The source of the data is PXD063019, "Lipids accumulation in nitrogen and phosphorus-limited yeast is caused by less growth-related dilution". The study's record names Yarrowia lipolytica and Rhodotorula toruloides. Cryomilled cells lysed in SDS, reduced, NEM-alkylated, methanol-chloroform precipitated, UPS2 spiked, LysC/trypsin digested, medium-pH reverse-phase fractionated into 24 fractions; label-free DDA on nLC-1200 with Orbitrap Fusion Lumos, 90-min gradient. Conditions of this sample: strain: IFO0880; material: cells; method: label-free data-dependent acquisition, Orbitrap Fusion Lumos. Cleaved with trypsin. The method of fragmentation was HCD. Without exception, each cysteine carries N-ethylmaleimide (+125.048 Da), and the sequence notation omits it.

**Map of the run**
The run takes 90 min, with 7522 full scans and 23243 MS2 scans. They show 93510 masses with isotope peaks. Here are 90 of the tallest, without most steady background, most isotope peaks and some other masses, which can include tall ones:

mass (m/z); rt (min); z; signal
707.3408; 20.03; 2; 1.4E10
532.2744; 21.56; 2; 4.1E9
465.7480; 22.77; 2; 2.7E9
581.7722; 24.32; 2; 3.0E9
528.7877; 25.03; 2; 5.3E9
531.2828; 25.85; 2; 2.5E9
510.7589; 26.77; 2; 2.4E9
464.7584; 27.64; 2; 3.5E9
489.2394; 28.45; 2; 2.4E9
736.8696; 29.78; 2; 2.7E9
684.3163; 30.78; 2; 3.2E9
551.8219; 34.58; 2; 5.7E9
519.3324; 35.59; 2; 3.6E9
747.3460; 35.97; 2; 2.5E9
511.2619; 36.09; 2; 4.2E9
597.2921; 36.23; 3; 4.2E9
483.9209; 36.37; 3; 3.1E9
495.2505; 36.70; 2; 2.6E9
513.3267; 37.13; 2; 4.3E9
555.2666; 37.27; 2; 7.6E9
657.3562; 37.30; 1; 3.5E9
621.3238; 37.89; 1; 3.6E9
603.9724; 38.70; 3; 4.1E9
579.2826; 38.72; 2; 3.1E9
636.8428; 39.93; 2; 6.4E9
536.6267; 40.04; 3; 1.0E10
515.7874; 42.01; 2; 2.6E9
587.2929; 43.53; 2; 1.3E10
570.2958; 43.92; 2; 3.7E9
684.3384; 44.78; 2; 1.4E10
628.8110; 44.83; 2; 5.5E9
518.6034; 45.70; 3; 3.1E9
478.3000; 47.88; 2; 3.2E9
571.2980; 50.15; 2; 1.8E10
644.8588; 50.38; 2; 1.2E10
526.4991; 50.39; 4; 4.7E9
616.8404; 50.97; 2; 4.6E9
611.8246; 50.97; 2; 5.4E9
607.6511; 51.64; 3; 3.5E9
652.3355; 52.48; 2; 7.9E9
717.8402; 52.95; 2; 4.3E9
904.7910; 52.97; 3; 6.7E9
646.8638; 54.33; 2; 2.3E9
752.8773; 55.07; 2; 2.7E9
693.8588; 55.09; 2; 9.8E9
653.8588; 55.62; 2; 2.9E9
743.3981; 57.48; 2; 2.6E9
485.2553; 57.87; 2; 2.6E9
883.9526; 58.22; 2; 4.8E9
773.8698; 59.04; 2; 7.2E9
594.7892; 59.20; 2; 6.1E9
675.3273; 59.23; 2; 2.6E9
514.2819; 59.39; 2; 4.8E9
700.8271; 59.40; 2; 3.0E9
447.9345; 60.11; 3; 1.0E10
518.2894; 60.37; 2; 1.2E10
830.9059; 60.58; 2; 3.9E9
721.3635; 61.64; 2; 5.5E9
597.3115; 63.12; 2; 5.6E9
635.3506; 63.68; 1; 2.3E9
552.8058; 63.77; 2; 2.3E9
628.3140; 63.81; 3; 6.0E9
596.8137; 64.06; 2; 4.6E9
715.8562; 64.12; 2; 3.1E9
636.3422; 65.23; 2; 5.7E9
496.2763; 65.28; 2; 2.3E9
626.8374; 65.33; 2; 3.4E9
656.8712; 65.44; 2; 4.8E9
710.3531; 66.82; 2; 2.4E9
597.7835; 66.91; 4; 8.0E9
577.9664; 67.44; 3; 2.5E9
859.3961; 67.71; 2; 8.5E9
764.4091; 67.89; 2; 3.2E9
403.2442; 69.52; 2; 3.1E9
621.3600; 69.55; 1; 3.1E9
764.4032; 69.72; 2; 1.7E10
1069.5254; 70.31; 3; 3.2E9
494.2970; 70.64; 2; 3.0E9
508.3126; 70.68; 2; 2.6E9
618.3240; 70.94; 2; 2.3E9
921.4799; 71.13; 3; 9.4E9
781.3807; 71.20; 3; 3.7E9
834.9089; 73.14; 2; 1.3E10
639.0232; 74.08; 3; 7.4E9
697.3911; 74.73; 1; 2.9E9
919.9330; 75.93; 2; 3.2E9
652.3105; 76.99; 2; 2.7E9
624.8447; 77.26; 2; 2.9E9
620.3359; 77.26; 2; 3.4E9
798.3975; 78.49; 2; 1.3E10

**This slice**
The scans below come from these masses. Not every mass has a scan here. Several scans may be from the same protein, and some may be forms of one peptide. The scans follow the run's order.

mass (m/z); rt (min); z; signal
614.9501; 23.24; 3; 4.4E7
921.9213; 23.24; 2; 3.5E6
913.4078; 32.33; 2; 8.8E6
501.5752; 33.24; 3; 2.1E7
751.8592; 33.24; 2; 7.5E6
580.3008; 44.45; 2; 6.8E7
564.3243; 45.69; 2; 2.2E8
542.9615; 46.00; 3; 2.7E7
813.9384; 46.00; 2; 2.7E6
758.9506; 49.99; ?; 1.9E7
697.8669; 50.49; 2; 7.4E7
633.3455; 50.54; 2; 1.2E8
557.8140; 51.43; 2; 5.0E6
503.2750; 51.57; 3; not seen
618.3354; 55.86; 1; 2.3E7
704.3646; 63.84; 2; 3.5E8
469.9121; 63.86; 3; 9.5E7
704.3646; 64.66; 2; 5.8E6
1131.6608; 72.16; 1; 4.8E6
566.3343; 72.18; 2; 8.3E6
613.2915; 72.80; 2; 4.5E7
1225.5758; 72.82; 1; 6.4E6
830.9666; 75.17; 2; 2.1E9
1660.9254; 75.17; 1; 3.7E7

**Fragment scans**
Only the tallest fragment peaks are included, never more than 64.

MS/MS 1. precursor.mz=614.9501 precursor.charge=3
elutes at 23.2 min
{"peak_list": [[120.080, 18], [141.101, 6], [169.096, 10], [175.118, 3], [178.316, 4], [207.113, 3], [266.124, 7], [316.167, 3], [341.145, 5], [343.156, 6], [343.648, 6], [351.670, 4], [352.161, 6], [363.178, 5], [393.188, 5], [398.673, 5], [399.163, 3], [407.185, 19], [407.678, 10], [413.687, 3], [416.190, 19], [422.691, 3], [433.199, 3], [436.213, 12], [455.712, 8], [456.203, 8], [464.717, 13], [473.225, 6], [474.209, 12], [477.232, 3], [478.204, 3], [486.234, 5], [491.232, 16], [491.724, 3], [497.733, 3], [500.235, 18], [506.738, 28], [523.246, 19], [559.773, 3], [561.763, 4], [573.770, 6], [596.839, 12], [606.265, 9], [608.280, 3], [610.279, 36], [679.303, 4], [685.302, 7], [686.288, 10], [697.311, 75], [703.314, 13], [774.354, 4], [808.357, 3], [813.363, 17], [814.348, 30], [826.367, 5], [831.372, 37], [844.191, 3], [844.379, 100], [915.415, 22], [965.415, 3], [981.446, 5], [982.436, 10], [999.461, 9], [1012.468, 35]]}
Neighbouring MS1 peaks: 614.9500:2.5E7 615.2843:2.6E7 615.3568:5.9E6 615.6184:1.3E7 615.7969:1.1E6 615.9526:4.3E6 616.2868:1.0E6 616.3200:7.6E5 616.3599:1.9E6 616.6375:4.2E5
Candidates: {"QPHQPDQPAFSSSSSSR": 0.99}
Source protein: CDC24 calponin (FGENESH: predicted gene_13.107, A0A0K3CT66)
Fragment assignments: 120.080 [imm. F] | 141.101 [int. PA-28] | 169.096 [int. PA] | 175.118 [y1] | 266.124 [int. HQ] | 316.167 [int. PAF] | 341.145 [int. QPD] | 343.156 [b6-18(2+)] | 343.648 [b6-17(2+)] | 352.161 [b6(2+)] | 363.178 [b3] | 407.185 [b7-18(2+)] | 407.678 [b7-17(2+)] | 413.687 [y8-18(2+)] | 416.190 [b7(2+)] | 422.691 [y8(2+)] | 436.213 [y4] | 455.712 [b8-18(2+)] | 456.203 [b8-17(2+)] | 464.717 [b8(2+)] | 473.225 [b4-18] | 474.209 [b4-17] | 478.204 [int. HQPD] | 491.232 [b4] | 491.724 [b9-17(2+)] | 497.733 [y10-18(2+)] | 500.235 [b9(2+)] | 506.738 [y10(2+)] | 523.246 [y5] | 561.763 [y11-18(2+)] | 573.770 [b10(2+)] | 608.280 [b11-18(2+)] | 610.279 [y6] | 679.303 [y7-18] | 685.302 [b6-18] | 686.288 [b6-17] | 697.311 [y7] | 703.314 [b6] | 813.363 [b7-18] | 814.348 [b7-17] | 826.367 [y8-18] | 831.372 [b7] | 844.379 [y8] | 915.415 [y9] | 981.446 [b9-18] | 982.436 [b9-17] | 999.461 [b9] | 1012.468 [y10]

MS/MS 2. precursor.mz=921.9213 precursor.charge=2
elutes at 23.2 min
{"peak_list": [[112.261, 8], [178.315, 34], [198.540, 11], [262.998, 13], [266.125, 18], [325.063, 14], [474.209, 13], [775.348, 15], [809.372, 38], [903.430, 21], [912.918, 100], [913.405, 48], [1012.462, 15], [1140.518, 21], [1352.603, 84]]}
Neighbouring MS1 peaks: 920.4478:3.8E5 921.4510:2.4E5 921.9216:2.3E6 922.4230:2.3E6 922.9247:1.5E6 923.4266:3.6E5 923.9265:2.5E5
Candidates: {"QPHQPDQPAFSSSSSSR": 0.90}
Source protein: CDC24 calponin (FGENESH: predicted gene_13.107, A0A0K3CT66)
Fragment assignments: 266.125 [int. HQ] | 474.209 [b4-17] | 809.372 [y15(2+)] | 912.918 [parent-18(2+)] | 913.405 [parent-17(2+)] | 1012.462 [y10] | 1140.518 [y11] | 1352.603 [y13]

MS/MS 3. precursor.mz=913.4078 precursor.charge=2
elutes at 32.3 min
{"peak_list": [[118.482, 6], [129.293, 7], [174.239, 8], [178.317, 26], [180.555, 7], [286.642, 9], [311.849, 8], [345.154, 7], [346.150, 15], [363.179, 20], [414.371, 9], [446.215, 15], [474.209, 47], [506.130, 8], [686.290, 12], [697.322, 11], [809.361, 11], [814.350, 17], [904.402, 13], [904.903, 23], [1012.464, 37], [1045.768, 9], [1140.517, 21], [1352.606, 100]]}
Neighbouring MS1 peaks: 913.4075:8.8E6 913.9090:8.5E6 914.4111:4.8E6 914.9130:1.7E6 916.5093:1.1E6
Against scan 2, this peptide measures about 17.03 Da lighter. Shared peaks include that scan's y10, y11, y13 and y15(2+).
Candidates: {"[-17.0265]-QPHQPDQPAFSSSSSSR": 0.90}
Source protein: CDC24 calponin (FGENESH: predicted gene_13.107, A0A0K3CT66)
Fragment assignments: 346.150 [b3] | 363.179 [int. PHQ] | 446.215 [a4] | 474.209 [b4] | 686.290 [b6] | 697.322 [y7] | 809.361 [y15(2+)] | 814.350 [b7] | 904.402 [parent-18(2+)] | 904.903 [parent-17(2+)] | 1012.464 [y10] | 1140.517 [y11] | 1352.606 [y13]

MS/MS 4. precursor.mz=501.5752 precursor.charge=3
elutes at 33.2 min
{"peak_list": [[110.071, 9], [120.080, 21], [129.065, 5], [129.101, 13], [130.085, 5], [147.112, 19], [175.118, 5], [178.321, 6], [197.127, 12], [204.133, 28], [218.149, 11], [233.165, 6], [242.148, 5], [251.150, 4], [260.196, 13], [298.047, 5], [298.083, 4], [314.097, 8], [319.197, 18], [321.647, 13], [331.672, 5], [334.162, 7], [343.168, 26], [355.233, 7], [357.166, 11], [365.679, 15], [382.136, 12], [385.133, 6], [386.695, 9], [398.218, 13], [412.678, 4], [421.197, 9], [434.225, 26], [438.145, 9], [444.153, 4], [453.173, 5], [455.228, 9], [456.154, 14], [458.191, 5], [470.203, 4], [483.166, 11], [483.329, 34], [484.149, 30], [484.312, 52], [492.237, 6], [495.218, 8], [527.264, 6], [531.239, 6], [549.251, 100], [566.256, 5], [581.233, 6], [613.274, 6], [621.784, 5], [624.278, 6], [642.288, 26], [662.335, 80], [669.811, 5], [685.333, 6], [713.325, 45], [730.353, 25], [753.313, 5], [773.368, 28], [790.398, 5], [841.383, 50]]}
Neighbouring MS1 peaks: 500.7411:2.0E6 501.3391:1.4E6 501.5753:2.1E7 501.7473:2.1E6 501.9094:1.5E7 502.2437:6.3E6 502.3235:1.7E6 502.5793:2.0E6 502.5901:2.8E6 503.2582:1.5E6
Candidates: {"FIHEDAQIDDTAK": 0.99}
Source protein: mannose-1-phosphate guanylyltransferase (FGENESH: predicted gene_14.192, A0A0K3CU80)
Fragment assignments: 110.071 [imm. H] | 120.080 [imm. F] | 129.101 [y1-18] | 130.085 [y1-17] | 147.112 [y1] | 218.149 [y2] | 233.165 [a2] | 242.148 [int. QI] | 251.150 [int. IH] | 319.197 [y3] | 321.647 [b5(2+)] | 331.672 [y6(2+)] | 357.166 [b6(2+)] | 382.136 [int. HED] | 386.695 [y7-18(2+)] | 398.218 [b3] | 412.678 [b7-17(2+)] | 421.197 [b7(2+)] | 434.225 [y4] | 453.173 [int. HEDA] | 495.218 [int. IHED] | 527.264 [b4] | 531.239 [y5-18] | 549.251 [y5] | 613.274 [y11-17(2+)] | 621.784 [y11(2+)] | 624.278 [b5-18] | 642.288 [b5] | 662.335 [y6] | 685.333 [a6] | 713.325 [b6] | 773.368 [y7-17] | 790.398 [y7] | 841.383 [b7]

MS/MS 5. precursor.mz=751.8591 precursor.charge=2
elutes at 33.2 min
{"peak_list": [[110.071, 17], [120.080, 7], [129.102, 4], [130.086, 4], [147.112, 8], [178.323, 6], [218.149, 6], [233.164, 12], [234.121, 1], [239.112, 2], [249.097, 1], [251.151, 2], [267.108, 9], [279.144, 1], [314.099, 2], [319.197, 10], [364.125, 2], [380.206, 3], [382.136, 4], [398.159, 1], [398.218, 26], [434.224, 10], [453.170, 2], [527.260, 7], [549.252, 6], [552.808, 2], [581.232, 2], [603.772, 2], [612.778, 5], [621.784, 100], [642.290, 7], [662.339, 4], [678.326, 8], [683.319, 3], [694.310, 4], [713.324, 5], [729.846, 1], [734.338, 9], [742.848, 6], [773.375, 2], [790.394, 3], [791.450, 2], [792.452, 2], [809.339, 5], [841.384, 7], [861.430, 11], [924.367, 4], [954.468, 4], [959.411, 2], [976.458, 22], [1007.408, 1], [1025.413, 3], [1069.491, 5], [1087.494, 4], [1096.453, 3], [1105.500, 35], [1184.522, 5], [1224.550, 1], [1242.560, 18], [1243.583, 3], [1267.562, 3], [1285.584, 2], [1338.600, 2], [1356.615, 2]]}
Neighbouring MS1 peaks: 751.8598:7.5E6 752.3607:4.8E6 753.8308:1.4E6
Same neutral mass as scan 4, at another charge and at about the same time. The peaks in common include that scan's y1, y2, y3, y4, y5, y6, y7 and y11(2+).
Candidates: {"FIHEDAQIDDTAK": 0.99}
Source protein: mannose-1-phosphate guanylyltransferase (FGENESH: predicted gene_14.192, A0A0K3CU80)
Fragment assignments: 110.071 [imm. H] | 120.080 [imm. F] | 129.102 [y1-18] | 130.086 [y1-17] | 147.112 [y1] | 218.149 [y2] | 233.164 [a2] | 239.112 [int. HE-28] | 249.097 [int. HE-18] | 251.151 [int. IH] | 267.108 [int. HE] | 319.197 [y3] | 364.125 [int. HED-18] | 380.206 [b3-18] | 382.136 [int. HED] | 398.218 [b3] | 434.224 [y4] | 453.170 [int. HEDA] | 527.260 [b4] | 549.252 [y5] | 612.778 [y11-18(2+)] | 621.784 [y11(2+)] | 642.290 [b5] | 662.339 [y6] | 678.326 [y12(2+)] | 713.324 [b6] | 742.848 [parent-18(2+)] | 773.375 [y7-17] | 790.394 [y7] | 841.384 [b7] | 861.430 [y8] | 954.468 [b8] | 976.458 [y9] | 1069.491 [b9] | 1087.494 [y10-18] | 1105.500 [y10] | 1184.522 [b10] | 1224.550 [y11-18] | 1242.560 [y11] | 1267.562 [b11-18] | 1338.600 [b12-18] | 1356.615 [b12]

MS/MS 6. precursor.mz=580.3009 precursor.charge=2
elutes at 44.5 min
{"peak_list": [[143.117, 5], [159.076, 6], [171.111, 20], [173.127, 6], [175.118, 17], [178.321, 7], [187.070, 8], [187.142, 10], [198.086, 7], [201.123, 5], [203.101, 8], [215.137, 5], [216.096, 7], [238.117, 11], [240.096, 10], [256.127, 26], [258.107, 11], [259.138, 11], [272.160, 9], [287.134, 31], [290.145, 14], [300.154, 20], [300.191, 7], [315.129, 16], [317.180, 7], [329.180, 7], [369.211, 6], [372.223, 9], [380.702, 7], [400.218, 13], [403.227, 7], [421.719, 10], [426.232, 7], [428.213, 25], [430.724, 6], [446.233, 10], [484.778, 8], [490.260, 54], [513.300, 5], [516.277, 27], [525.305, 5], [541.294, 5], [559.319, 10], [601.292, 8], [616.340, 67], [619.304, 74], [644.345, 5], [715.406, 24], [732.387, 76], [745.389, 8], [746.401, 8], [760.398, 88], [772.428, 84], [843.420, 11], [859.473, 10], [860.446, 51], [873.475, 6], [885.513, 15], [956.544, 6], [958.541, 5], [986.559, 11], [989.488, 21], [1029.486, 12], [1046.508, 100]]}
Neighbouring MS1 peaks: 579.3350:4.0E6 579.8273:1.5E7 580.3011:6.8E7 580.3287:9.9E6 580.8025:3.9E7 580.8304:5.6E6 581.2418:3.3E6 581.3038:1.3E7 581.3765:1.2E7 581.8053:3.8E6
Candidates: {"IGEQLESIDR": 0.99}
Source protein: Exocyst complex component Sec10-domain containing protein (AAT19DRAFT_13923, A0A2T0AA71)
Fragment assignments: 143.117 [a2] | 171.111 [b2] | 173.127 [int. SI-28] | 175.118 [y1] | 187.070 [int. GE] | 201.123 [int. SI] | 240.096 [int. EQ-18] | 258.107 [int. EQ] | 272.160 [a3] | 290.145 [y2] | 300.154 [b3] | 315.129 [int. GEQ] | 403.227 [y3] | 421.719 [y7-18(2+)] | 428.213 [b4] | 430.724 [y7(2+)] | 490.260 [y4] | 513.300 [a5] | 541.294 [b5] | 601.292 [y5-18] | 619.304 [y5] | 732.387 [y6] | 843.420 [y7-17] | 860.446 [y7] | 989.488 [y8] | 1029.486 [y9-17] | 1046.508 [y9]
Looks chimeric with: ASGAIPFPQSGK [z=2] - 159.076 [b2] | 216.096 [b3] | 287.134 [b4] | 400.218 [b5] | 516.277 [y5] | 760.398 [y7] | 873.475 [y8]

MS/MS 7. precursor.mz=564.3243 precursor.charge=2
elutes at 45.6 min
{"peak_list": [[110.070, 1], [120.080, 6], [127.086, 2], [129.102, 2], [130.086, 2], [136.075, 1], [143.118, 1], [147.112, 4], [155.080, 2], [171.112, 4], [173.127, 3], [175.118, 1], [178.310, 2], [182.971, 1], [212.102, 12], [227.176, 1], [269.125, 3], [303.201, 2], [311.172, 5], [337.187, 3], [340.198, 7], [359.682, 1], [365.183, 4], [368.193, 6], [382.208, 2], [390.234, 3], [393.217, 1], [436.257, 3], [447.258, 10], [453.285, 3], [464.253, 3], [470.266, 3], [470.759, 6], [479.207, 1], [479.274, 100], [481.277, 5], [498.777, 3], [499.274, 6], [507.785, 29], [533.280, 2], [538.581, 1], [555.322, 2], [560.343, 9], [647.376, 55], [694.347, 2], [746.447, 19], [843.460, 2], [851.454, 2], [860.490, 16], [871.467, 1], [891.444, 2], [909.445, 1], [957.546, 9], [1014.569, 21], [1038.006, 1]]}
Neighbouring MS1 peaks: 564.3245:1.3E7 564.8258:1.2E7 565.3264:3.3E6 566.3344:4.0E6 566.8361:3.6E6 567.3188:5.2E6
Candidates: {"IGPNVSIGSGVK": 0.99}
Source protein: mannose-1-phosphate guanylyltransferase (FGENESH: predicted gene_14.192, A0A0K3CU80)
Fragment assignments: 127.086 [int. GP-28] | 129.102 [y1-18] | 130.086 [y1-17] | 143.118 [a2] | 147.112 [y1] | 155.080 [int. GP] | 171.112 [b2] | 212.102 [int. PN] | 269.125 [int. GPN] | 303.201 [y3] | 311.172 [int. PNV] | 365.183 [b4-17] | 368.193 [int. GPNV] | 382.208 [b4] | 390.234 [y4] | 447.258 [y5] | 453.285 [a5] | 464.253 [b5-17] | 470.266 [y10-18(2+)] | 470.759 [y10-17(2+)] | 479.274 [y10(2+)] | 481.277 [b5] | 498.777 [y11-18(2+)] | 499.274 [y11-17(2+)] | 507.785 [y11(2+)] | 555.322 [parent-18(2+)] | 560.343 [y6] | 647.376 [y7] | 746.447 [y8] | 843.460 [y9-17] | 860.490 [y9] | 957.546 [y10] | 1014.569 [y11]

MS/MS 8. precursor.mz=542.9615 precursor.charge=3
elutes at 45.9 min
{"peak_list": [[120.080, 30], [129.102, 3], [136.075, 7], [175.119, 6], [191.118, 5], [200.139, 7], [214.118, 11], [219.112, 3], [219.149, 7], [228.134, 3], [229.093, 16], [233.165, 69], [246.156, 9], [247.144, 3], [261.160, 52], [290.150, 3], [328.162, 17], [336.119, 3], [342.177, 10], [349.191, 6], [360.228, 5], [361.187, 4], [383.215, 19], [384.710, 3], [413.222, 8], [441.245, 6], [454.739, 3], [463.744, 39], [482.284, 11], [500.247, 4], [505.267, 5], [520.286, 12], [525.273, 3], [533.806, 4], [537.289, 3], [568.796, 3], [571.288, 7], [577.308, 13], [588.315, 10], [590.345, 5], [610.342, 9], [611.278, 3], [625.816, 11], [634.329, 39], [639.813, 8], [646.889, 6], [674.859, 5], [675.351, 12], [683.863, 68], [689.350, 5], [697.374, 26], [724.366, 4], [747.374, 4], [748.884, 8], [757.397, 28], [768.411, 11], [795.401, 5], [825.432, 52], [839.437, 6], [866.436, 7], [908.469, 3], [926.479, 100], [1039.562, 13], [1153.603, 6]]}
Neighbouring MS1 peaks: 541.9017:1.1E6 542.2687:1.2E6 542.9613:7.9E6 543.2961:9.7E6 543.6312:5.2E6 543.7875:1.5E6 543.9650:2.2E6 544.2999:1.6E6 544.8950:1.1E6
Candidates: {"IFVNNITGASQVHAR": 0.99}
Source protein: CDC24 calponin (FGENESH: predicted gene_13.107, A0A0K3CT66)
Fragment assignments: 120.080 [imm. F] | 175.119 [y1] | 200.139 [int. NI-28] | 214.118 [int. VN] | 219.149 [int. FV-28] | 228.134 [int. NI] | 229.093 [int. NN] | 233.165 [a2] | 246.156 [y2] | 247.144 [int. FV] | 261.160 [b2] | 328.162 [int. VNN] | 342.177 [int. NNI] | 349.191 [y6(2+)] | 360.228 [b3] | 361.187 [int. FVN] | 383.215 [y3] | 384.710 [y7(2+)] | 413.222 [y8(2+)] | 441.245 [int. VNNI] | 454.739 [y9-18(2+)] | 463.744 [y9(2+)] | 482.284 [y4] | 505.267 [y14(3+)] | 520.286 [y10(2+)] | 537.289 [parent-17(3+)] | 568.796 [y11-17(2+)] | 571.288 [b5-17] | 577.308 [y11(2+)] | 588.315 [b5] | 610.342 [y5] | 625.816 [y12-17(2+)] | 634.329 [y12(2+)] | 674.859 [y13-18(2+)] | 675.351 [y13-17(2+)] | 683.863 [y13(2+)] | 697.374 [y6] | 748.884 [y14-17(2+)] | 757.397 [y14(2+)] | 768.411 [y7] | 825.432 [y8] | 908.469 [y9-18] | 926.479 [y9] | 1039.562 [y10] | 1153.603 [y11]

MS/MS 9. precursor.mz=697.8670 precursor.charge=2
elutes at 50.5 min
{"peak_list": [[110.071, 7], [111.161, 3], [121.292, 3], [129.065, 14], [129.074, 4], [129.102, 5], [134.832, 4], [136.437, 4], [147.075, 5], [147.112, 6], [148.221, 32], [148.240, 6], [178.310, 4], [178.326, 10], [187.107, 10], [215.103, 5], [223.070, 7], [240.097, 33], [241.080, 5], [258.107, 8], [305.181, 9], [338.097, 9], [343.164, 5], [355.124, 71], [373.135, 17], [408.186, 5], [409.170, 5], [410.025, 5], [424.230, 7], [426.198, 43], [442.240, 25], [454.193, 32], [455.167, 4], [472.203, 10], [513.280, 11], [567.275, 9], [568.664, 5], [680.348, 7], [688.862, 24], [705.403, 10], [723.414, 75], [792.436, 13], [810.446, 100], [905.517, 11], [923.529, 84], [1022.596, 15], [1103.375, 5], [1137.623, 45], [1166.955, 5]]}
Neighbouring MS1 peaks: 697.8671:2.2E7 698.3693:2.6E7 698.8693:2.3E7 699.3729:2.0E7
Candidates: {"EQDVLSPLAHTGK": 0.99}
Source protein: mannose-1-phosphate guanylyltransferase (FGENESH: predicted gene_14.192, A0A0K3CU80)
Fragment assignments: 110.071 [imm. H] | 129.102 [y1-18] | 147.112 [y1] | 187.107 [y2-17] | 215.103 [int. DV] | 240.097 [b2-18] | 241.080 [b2-17] | 258.107 [b2] | 305.181 [y3] | 343.164 [int. QDV] | 355.124 [b3-18] | 373.135 [b3] | 424.230 [y4-18] | 442.240 [y4] | 454.193 [b4-18] | 472.203 [b4] | 513.280 [y5] | 567.275 [b5-18] | 688.862 [parent-18(2+)] | 705.403 [y7-18] | 723.414 [y7] | 792.436 [y8-18] | 810.446 [y8] | 905.517 [y9-18] | 923.529 [y9] | 1022.596 [y10] | 1137.623 [y11]

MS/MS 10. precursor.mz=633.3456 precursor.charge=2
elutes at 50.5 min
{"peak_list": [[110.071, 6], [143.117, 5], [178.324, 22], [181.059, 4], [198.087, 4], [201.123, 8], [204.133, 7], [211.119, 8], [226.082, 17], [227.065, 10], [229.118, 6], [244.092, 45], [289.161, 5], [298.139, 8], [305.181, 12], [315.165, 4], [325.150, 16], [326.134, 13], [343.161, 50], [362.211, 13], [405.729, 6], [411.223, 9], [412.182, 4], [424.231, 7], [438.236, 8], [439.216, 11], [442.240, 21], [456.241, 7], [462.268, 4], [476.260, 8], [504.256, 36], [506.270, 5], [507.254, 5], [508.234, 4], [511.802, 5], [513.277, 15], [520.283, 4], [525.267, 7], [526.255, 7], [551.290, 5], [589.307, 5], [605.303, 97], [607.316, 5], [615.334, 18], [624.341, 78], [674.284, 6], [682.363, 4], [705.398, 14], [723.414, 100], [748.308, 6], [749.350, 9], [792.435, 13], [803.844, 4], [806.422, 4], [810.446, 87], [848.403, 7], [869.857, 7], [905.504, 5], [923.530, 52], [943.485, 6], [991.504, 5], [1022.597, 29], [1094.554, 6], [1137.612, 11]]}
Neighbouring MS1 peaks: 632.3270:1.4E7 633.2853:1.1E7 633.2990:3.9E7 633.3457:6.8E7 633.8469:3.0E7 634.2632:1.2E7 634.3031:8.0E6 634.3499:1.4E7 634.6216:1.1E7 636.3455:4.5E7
Compared with scan 9, the neutral mass is about 129.04 Da lighter. Shared peaks include that scan's y3, y4, y5, y7, y8, y9 and y10. Shifted by that mass: scan 9's b3 to 244.092 (b2 here), b4 to 343.161 (b3 here).
Candidates: {"QDVLSPLAHTGK": 0.99}
Source protein: mannose-1-phosphate guanylyltransferase (FGENESH: predicted gene_14.192, A0A0K3CU80)
Fragment assignments: 110.071 [imm. H] | 201.123 [int. LS] | 204.133 [y2] | 226.082 [b2-18] | 227.065 [b2-17] | 244.092 [b2] | 305.181 [y3] | 315.165 [a3] | 325.150 [b3-18] | 326.134 [b3-17] | 343.161 [b3] | 362.211 [y7(2+)] | 405.729 [y8(2+)] | 424.231 [y4-18] | 438.236 [b4-18] | 439.216 [b4-17] | 442.240 [y4] | 456.241 [b4] | 462.268 [y9(2+)] | 511.802 [y10(2+)] | 513.277 [y5] | 520.283 [int. PLAHT] | 525.267 [b5-18] | 526.255 [b5-17] | 551.290 [b11-18(2+)] | 624.341 [parent-18(2+)] | 705.398 [y7-18] | 723.414 [y7] | 792.435 [y8-18] | 810.446 [y8] | 923.530 [y9] | 1022.597 [y10]

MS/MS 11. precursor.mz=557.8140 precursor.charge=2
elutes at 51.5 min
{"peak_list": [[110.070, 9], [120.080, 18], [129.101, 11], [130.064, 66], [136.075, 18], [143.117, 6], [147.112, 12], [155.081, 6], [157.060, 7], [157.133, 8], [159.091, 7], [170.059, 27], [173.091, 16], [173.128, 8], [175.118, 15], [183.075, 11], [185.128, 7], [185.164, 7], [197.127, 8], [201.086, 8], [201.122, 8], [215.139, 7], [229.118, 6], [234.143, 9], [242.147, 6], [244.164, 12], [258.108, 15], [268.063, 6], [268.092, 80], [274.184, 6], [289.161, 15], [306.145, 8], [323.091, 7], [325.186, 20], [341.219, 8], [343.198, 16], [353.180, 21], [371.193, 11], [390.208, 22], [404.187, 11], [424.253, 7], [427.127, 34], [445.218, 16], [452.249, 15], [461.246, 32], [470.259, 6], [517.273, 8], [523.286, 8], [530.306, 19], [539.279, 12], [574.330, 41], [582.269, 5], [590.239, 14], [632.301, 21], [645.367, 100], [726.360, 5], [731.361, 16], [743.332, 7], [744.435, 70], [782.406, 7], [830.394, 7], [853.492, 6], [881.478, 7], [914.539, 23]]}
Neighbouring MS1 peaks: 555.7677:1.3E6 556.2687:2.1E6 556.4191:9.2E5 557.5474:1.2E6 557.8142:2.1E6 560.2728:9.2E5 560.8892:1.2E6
Candidates: {"EAGLVALAGSAR": 0.99}
Source protein: Phenazine biosynthesis PhzC/PhzF family protein (FGENESH: predicted gene_5.157, A0A0K3CHR1)
Fragment assignments: 173.091 [a2] | 175.118 [y1] | 183.075 [b2-18] | 201.086 [b2] | 242.147 [int. AGL] | 258.108 [b3] | 341.219 [int. AGLV] | 343.198 [a4] | 353.180 [b4-18] | 371.193 [b4] | 390.208 [y4] | 452.249 [b5-18] | 461.246 [y5] | 470.259 [b5] | 523.286 [b6-18] | 574.330 [y6] | 645.367 [y7] | 744.435 [y8] | 914.539 [y10]

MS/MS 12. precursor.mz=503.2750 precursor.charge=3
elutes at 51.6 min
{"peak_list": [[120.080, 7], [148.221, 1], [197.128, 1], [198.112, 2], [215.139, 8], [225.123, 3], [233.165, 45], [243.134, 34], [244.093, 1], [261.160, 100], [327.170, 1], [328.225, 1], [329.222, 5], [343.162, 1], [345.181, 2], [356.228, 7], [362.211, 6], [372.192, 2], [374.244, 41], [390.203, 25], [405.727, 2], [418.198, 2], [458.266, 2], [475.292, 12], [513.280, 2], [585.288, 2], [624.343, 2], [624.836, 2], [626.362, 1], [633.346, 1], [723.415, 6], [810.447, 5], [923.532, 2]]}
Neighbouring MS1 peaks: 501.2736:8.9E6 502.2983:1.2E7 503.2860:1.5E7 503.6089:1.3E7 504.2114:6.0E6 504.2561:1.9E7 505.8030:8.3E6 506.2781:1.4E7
Against scan 9, this peptide measures about 113.08 Da heavier. Shared peaks include scan 9's y5, y7, y8 and y9. Shifted by that mass: that scan's b4 to 585.288 (b5 here).
Candidates: {"LEQDVLSPLAHTGK": 0.90}
Source protein: mannose-1-phosphate guanylyltransferase (FGENESH: predicted gene_14.192, A0A0K3CU80)
Fragment assignments: 215.139 [a2] | 225.123 [b2-18] | 243.134 [b2] | 343.162 [int. QDV] | 362.211 [y7(2+)] | 405.727 [y8(2+)] | 513.280 [y5] | 585.288 [b5] | 624.343 [y12-18(2+)] | 624.836 [y12-17(2+)] | 626.362 [y6] | 633.346 [y12(2+)] | 723.415 [y7] | 810.447 [y8] | 923.532 [y9]

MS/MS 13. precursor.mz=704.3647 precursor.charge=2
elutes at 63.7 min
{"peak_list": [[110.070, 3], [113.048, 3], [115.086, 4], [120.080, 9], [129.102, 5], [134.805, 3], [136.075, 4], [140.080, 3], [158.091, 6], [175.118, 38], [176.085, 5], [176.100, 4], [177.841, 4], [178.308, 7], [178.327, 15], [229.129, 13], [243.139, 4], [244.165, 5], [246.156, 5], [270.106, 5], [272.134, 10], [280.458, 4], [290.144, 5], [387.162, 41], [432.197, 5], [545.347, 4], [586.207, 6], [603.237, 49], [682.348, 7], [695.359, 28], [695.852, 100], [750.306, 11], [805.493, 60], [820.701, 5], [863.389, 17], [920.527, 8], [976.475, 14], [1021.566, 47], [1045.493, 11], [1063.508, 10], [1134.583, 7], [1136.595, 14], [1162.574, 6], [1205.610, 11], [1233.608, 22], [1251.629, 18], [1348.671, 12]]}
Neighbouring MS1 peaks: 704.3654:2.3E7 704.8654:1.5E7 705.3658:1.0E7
Candidates: {"RDDTDFLLSVAR": 0.99}
Source protein: Phenazine biosynthesis PhzC/PhzF family protein (FGENESH: predicted gene_5.157, A0A0K3CHR1)
Fragment assignments: 120.080 [imm. F] | 158.091 [y1-17] | 175.118 [y1] | 229.129 [y2-17] | 246.156 [y2] | 272.134 [b2] | 387.162 [b3] | 432.197 [b7(2+)] | 586.207 [b5-17] | 603.237 [b5] | 695.359 [parent-18(2+)] | 695.852 [parent-17(2+)] | 750.306 [b6] | 805.493 [y7] | 863.389 [b7] | 920.527 [y8] | 976.475 [b8] | 1021.566 [y9] | 1045.493 [b9-18] | 1063.508 [b9] | 1134.583 [a10] | 1136.595 [y10] | 1162.574 [b10] | 1205.610 [a11] | 1233.608 [b11] | 1251.629 [y11]

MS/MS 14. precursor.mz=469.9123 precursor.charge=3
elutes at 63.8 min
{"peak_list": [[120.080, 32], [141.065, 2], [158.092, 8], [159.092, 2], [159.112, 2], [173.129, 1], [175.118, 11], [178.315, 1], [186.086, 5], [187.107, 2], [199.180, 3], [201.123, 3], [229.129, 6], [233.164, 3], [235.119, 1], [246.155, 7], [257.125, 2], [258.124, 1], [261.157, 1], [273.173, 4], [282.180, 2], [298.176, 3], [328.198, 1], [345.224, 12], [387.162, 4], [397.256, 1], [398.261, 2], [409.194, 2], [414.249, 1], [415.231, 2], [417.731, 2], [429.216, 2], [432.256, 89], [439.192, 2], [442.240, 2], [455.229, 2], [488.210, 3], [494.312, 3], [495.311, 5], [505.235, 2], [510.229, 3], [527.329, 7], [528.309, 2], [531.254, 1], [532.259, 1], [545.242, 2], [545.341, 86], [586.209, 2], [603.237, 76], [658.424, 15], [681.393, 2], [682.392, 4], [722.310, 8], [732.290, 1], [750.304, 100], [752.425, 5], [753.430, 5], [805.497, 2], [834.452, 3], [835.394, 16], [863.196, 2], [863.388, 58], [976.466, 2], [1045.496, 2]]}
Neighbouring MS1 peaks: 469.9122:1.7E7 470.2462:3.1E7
The same neutral mass as scan 13, at another charge and at about the same time. Shared peaks include that scan's b3, b5, b6, b7, b8, y1, y2 and y7.
Candidates: {"RDDTDFLLSVAR": 0.99}
Source protein: Phenazine biosynthesis PhzC/PhzF family protein (FGENESH: predicted gene_5.157, A0A0K3CHR1)
Fragment assignments: 120.080 [imm. F] | 158.092 [y1-17] | 159.112 [int. SV-28] | 173.129 [int. LS-28] | 175.118 [y1] | 187.107 [int. SV] | 201.123 [int. LS] | 229.129 [y2-17] | 233.164 [int. FL-28] | 246.155 [y2] | 261.157 [int. FL] | 273.173 [y5(2+)] | 328.198 [y3-17] | 345.224 [y3] | 387.162 [b3] | 414.249 [y4-18] | 415.231 [y4-17] | 432.256 [y4] | 488.210 [b4] | 527.329 [y5-18] | 528.309 [y5-17] | 532.259 [b9(2+)] | 545.341 [y5] | 586.209 [b5-17] | 603.237 [b5] | 658.424 [y6] | 722.310 [a6] | 732.290 [b6-18] | 750.304 [b6] | 805.497 [y7] | 835.394 [a7] | 863.388 [b7] | 976.466 [b8] | 1045.496 [b9-18]

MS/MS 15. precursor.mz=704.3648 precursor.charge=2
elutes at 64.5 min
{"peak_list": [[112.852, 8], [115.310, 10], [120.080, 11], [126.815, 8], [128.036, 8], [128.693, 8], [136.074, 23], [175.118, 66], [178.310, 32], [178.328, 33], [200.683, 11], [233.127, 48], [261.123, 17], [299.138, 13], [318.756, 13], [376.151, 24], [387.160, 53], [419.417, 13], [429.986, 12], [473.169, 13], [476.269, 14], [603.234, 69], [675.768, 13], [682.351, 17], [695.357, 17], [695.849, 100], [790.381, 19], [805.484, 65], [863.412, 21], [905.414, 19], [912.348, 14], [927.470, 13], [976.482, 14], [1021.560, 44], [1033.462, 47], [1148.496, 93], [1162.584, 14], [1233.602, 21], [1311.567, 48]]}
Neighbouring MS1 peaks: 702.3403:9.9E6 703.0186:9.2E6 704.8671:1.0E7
Same neutral mass as scan 14, at another charge. The peaks in common include that scan's b3, b5, y1 and y7.
Candidates: {"RDDTDFLLSVAR": 0.90}
Source protein: Phenazine biosynthesis PhzC/PhzF family protein (FGENESH: predicted gene_5.157, A0A0K3CHR1)
Fragment assignments: 120.080 [imm. F] | 175.118 [y1] | 387.160 [b3] | 603.234 [b5] | 695.357 [parent-18(2+)] | 695.849 [parent-17(2+)] | 805.484 [y7] | 1021.560 [y9] | 1233.602 [b11]

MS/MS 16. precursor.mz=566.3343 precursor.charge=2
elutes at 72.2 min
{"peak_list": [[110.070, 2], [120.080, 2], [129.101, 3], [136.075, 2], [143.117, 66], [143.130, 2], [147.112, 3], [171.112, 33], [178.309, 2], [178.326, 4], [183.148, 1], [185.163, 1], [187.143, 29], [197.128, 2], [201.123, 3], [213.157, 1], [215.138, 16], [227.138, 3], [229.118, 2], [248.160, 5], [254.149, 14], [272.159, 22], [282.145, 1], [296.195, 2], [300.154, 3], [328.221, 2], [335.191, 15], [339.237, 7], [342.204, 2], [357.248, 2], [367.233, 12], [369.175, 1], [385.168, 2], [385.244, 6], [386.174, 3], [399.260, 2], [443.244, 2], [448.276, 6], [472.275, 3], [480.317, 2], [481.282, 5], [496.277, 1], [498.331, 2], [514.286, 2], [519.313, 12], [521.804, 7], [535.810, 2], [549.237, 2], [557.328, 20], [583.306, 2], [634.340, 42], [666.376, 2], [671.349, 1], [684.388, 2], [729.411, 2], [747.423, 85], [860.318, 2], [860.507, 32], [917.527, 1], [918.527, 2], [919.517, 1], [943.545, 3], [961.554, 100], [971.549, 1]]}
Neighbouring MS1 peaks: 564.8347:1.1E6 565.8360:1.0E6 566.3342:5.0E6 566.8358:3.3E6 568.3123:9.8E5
Candidates: {"AVTLLDALSTK": 0.99}
Source protein: Acetyltransferase (FGENESH: predicted gene_10.114, A0A0K3CQF1)
Fragment assignments: 129.101 [y1-18] | 143.117 [a2] | 147.112 [y1] | 171.112 [b2] | 187.143 [int. TL-28] | 197.128 [int. TL-18] | 201.123 [int. VT] | 215.138 [int. TL] | 229.118 [int. LD] | 248.160 [y2] | 254.149 [b3-18] | 272.159 [b3] | 300.154 [int. LDA] | 328.221 [int. TLL] | 335.191 [y3] | 342.204 [int. LLD] | 357.248 [a4] | 367.233 [b4-18] | 385.244 [b4] | 448.276 [y4] | 472.275 [y9-18(2+)] | 480.317 [b5-18] | 481.282 [y9(2+)] | 498.331 [b5] | 519.313 [y5] | 557.328 [parent-18(2+)] | 634.340 [y6] | 666.376 [b7-18] | 684.388 [b7] | 729.411 [y7-18] | 747.423 [y7] | 860.507 [y8] | 943.545 [y9-18] | 961.554 [y9]

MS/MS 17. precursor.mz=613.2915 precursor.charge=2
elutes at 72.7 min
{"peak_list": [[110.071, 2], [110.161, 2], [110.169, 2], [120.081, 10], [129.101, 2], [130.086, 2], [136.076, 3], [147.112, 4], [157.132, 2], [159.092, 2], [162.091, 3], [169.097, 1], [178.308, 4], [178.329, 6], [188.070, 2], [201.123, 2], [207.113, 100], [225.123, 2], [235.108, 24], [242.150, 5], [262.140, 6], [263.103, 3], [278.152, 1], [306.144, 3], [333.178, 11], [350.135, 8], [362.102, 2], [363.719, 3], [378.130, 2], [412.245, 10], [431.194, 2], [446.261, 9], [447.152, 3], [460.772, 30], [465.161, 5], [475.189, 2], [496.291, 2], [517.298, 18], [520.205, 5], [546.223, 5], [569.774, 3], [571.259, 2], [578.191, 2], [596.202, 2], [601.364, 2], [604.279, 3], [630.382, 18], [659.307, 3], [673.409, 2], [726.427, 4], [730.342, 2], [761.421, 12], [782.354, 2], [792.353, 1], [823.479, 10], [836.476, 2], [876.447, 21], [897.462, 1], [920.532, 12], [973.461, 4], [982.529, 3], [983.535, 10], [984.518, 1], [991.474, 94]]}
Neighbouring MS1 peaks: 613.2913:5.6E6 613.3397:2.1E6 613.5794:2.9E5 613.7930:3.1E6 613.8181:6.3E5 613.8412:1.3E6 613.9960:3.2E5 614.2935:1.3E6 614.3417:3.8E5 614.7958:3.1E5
Candidates: {"SFDDMLALADK": 0.99}
Source protein: BY PROTMAP: gi|472582569|gb|EMS20247.1| type II pantothenate kinase [Rhodosporidium toruloides NP11] gi|647399111|emb|CDR43566.1| RHTO0S08e03136g1_1 [Rhodosporidium toruloides] (FGENESH: predicted gene_5.384, A0A0K3CDI8)
Fragment assignments: 120.081 [imm. F] | 129.101 [y1-18] | 130.086 [y1-17] | 147.112 [y1] | 207.113 [a2] | 235.108 [b2] | 262.140 [y2] | 263.103 [int. FD] | 333.178 [y3] | 350.135 [b3] | 362.102 [int. DDM] | 378.130 [int. FDD] | 431.194 [int. DMLA] | 446.261 [y4] | 447.152 [b4-18] | 465.161 [b4] | 475.189 [int. DDML] | 517.298 [y5] | 569.774 [y10(2+)] | 578.191 [b5-18] | 596.202 [b5] | 630.382 [y6] | 761.421 [y7] | 876.447 [y8] | 973.461 [y9-18] | 991.474 [y9]
Looks chimeric with: SFAPPPLFPPR [z=2] - 306.144 [b3] | 726.427 [y6] | 823.479 [y7] | 920.532 [y8]

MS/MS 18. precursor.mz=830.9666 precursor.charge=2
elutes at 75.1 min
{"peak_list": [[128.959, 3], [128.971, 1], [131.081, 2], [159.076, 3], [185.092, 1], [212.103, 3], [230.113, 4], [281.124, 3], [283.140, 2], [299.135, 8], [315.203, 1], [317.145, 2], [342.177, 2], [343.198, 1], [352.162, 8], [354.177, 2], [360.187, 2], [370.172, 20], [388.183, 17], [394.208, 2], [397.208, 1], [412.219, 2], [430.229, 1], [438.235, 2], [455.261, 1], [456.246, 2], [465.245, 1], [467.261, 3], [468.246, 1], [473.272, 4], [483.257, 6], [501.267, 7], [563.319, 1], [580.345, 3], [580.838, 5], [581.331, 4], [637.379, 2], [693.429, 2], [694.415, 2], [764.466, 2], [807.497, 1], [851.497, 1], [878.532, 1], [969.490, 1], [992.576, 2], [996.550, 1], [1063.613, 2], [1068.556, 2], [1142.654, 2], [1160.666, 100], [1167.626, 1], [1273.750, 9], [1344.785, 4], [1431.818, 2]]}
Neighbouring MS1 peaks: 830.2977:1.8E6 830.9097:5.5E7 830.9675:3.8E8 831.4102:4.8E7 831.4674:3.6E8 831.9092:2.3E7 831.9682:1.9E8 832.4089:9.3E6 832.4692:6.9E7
Candidates: {"SAASAIPANALILASYK": 0.99}
Source protein: mannose-1-phosphate guanylyltransferase (FGENESH: predicted gene_14.192, A0A0K3CU80)
Fragment assignments: 131.081 [a2] | 159.076 [b2] | 212.103 [b3-18] | 230.113 [b3] | 283.140 [int. PAN] | 299.135 [b4-18] | 317.145 [b4] | 343.198 [int. ASAI] | 354.177 [int. PANA] | 360.187 [a5] | 370.172 [b5-18] | 388.183 [b5] | 397.208 [y3] | 467.261 [int. PANAL] | 468.246 [y4] | 473.272 [a6] | 483.257 [b6-18] | 501.267 [b6] | 563.319 [y5-18] | 580.345 [int. PANALI] | 580.838 [y11(2+)] | 581.331 [y5] | 637.379 [y12(2+)] | 694.415 [y6] | 807.497 [y7] | 878.532 [y8] | 992.576 [y9] | 1063.613 [y10] | 1142.654 [y11-18] | 1160.666 [y11] | 1273.750 [y12] | 1344.785 [y13] | 1431.818 [y14]

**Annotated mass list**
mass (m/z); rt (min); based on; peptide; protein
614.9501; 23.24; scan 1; QPHQPDQPAFSSSSSSR; CDC24 calponin (A0A0K3CT66)
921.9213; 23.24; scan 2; QPHQPDQPAFSSSSSSR; CDC24 calponin (A0A0K3CT66)
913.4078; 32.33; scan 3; [-17.0265]-QPHQPDQPAFSSSSSSR; CDC24 calponin (A0A0K3CT66)
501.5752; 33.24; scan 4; FIHEDAQIDDTAK; mannose-1-phosphate guanylyltransferase (A0A0K3CU80)
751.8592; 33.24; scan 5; FIHEDAQIDDTAK; mannose-1-phosphate guanylyltransferase (A0A0K3CU80)
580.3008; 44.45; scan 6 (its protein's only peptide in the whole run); IGEQLESIDR; Exocyst complex component Sec10-domain containing protein (A0A2T0AA71) (rests on one peptide)
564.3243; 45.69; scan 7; IGPNVSIGSGVK; mannose-1-phosphate guanylyltransferase (A0A0K3CU80)
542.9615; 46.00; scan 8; IFVNNITGASQVHAR; CDC24 calponin (A0A0K3CT66)
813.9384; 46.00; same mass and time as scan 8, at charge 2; IFVNNITGASQVHAR; CDC24 calponin (A0A0K3CT66)
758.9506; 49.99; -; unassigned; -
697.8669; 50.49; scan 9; EQDVLSPLAHTGK; mannose-1-phosphate guanylyltransferase (A0A0K3CU80)
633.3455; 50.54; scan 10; QDVLSPLAHTGK; mannose-1-phosphate guanylyltransferase (A0A0K3CU80)
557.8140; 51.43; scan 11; EAGLVALAGSAR; Phenazine biosynthesis PhzC/PhzF family protein (A0A0K3CHR1)
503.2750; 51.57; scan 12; LEQDVLSPLAHTGK; mannose-1-phosphate guanylyltransferase (A0A0K3CU80)
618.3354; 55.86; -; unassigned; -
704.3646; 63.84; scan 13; RDDTDFLLSVAR; Phenazine biosynthesis PhzC/PhzF family protein (A0A0K3CHR1)
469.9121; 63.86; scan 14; RDDTDFLLSVAR; Phenazine biosynthesis PhzC/PhzF family protein (A0A0K3CHR1)
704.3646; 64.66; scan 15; RDDTDFLLSVAR; Phenazine biosynthesis PhzC/PhzF family protein (A0A0K3CHR1)
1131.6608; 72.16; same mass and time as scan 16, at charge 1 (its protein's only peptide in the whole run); AVTLLDALSTK; Acetyltransferase (A0A0K3CQF1) (rests on one peptide)
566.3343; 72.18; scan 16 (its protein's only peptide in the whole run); AVTLLDALSTK; Acetyltransferase (A0A0K3CQF1) (rests on one peptide)
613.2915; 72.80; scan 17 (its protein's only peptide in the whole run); SFDDMLALADK; BY PROTMAP: gi|472582569|gb|EMS20247.1| type II pantothenate kinase [Rhodosporidium toruloides NP11] gi|647399111|emb|CDR43566.1| RHTO0S08e03136g1_1 [Rhodosporidium toruloides] (A0A0K3CDI8) (rests on one peptide)
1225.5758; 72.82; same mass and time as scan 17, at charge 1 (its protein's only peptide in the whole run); SFDDMLALADK; BY PROTMAP: gi|472582569|gb|EMS20247.1| type II pantothenate kinase [Rhodosporidium toruloides NP11] gi|647399111|emb|CDR43566.1| RHTO0S08e03136g1_1 [Rhodosporidium toruloides] (A0A0K3CDI8) (rests on one peptide)
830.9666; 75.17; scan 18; SAASAIPANALILASYK; mannose-1-phosphate guanylyltransferase (A0A0K3CU80)
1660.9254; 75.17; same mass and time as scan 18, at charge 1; SAASAIPANALILASYK; mannose-1-phosphate guanylyltransferase (A0A0K3CU80)

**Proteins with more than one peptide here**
- Scans 1, 2, 3 and 8: 2 peptides of CDC24 calponin (FGENESH: predicted gene_13.107, A0A0K3CT66). These scans cover residues 7-23 and 563-577 of its 1099 residues.
- Scans 4, 5, 7, 9, 10, 12 and 18: 6 peptides of mannose-1-phosphate guanylyltransferase (FGENESH: predicted gene_14.192, A0A0K3CU80). These scans cover residues 243-256, 271-287 and 322-346 of its 436 residues.
- Scans 11, 13, 14 and 15: 2 peptides of Phenazine biosynthesis PhzC/PhzF family protein (FGENESH: predicted gene_5.157, A0A0K3CHR1). These scans cover residues 102-113 and 346-357 of its 419 residues.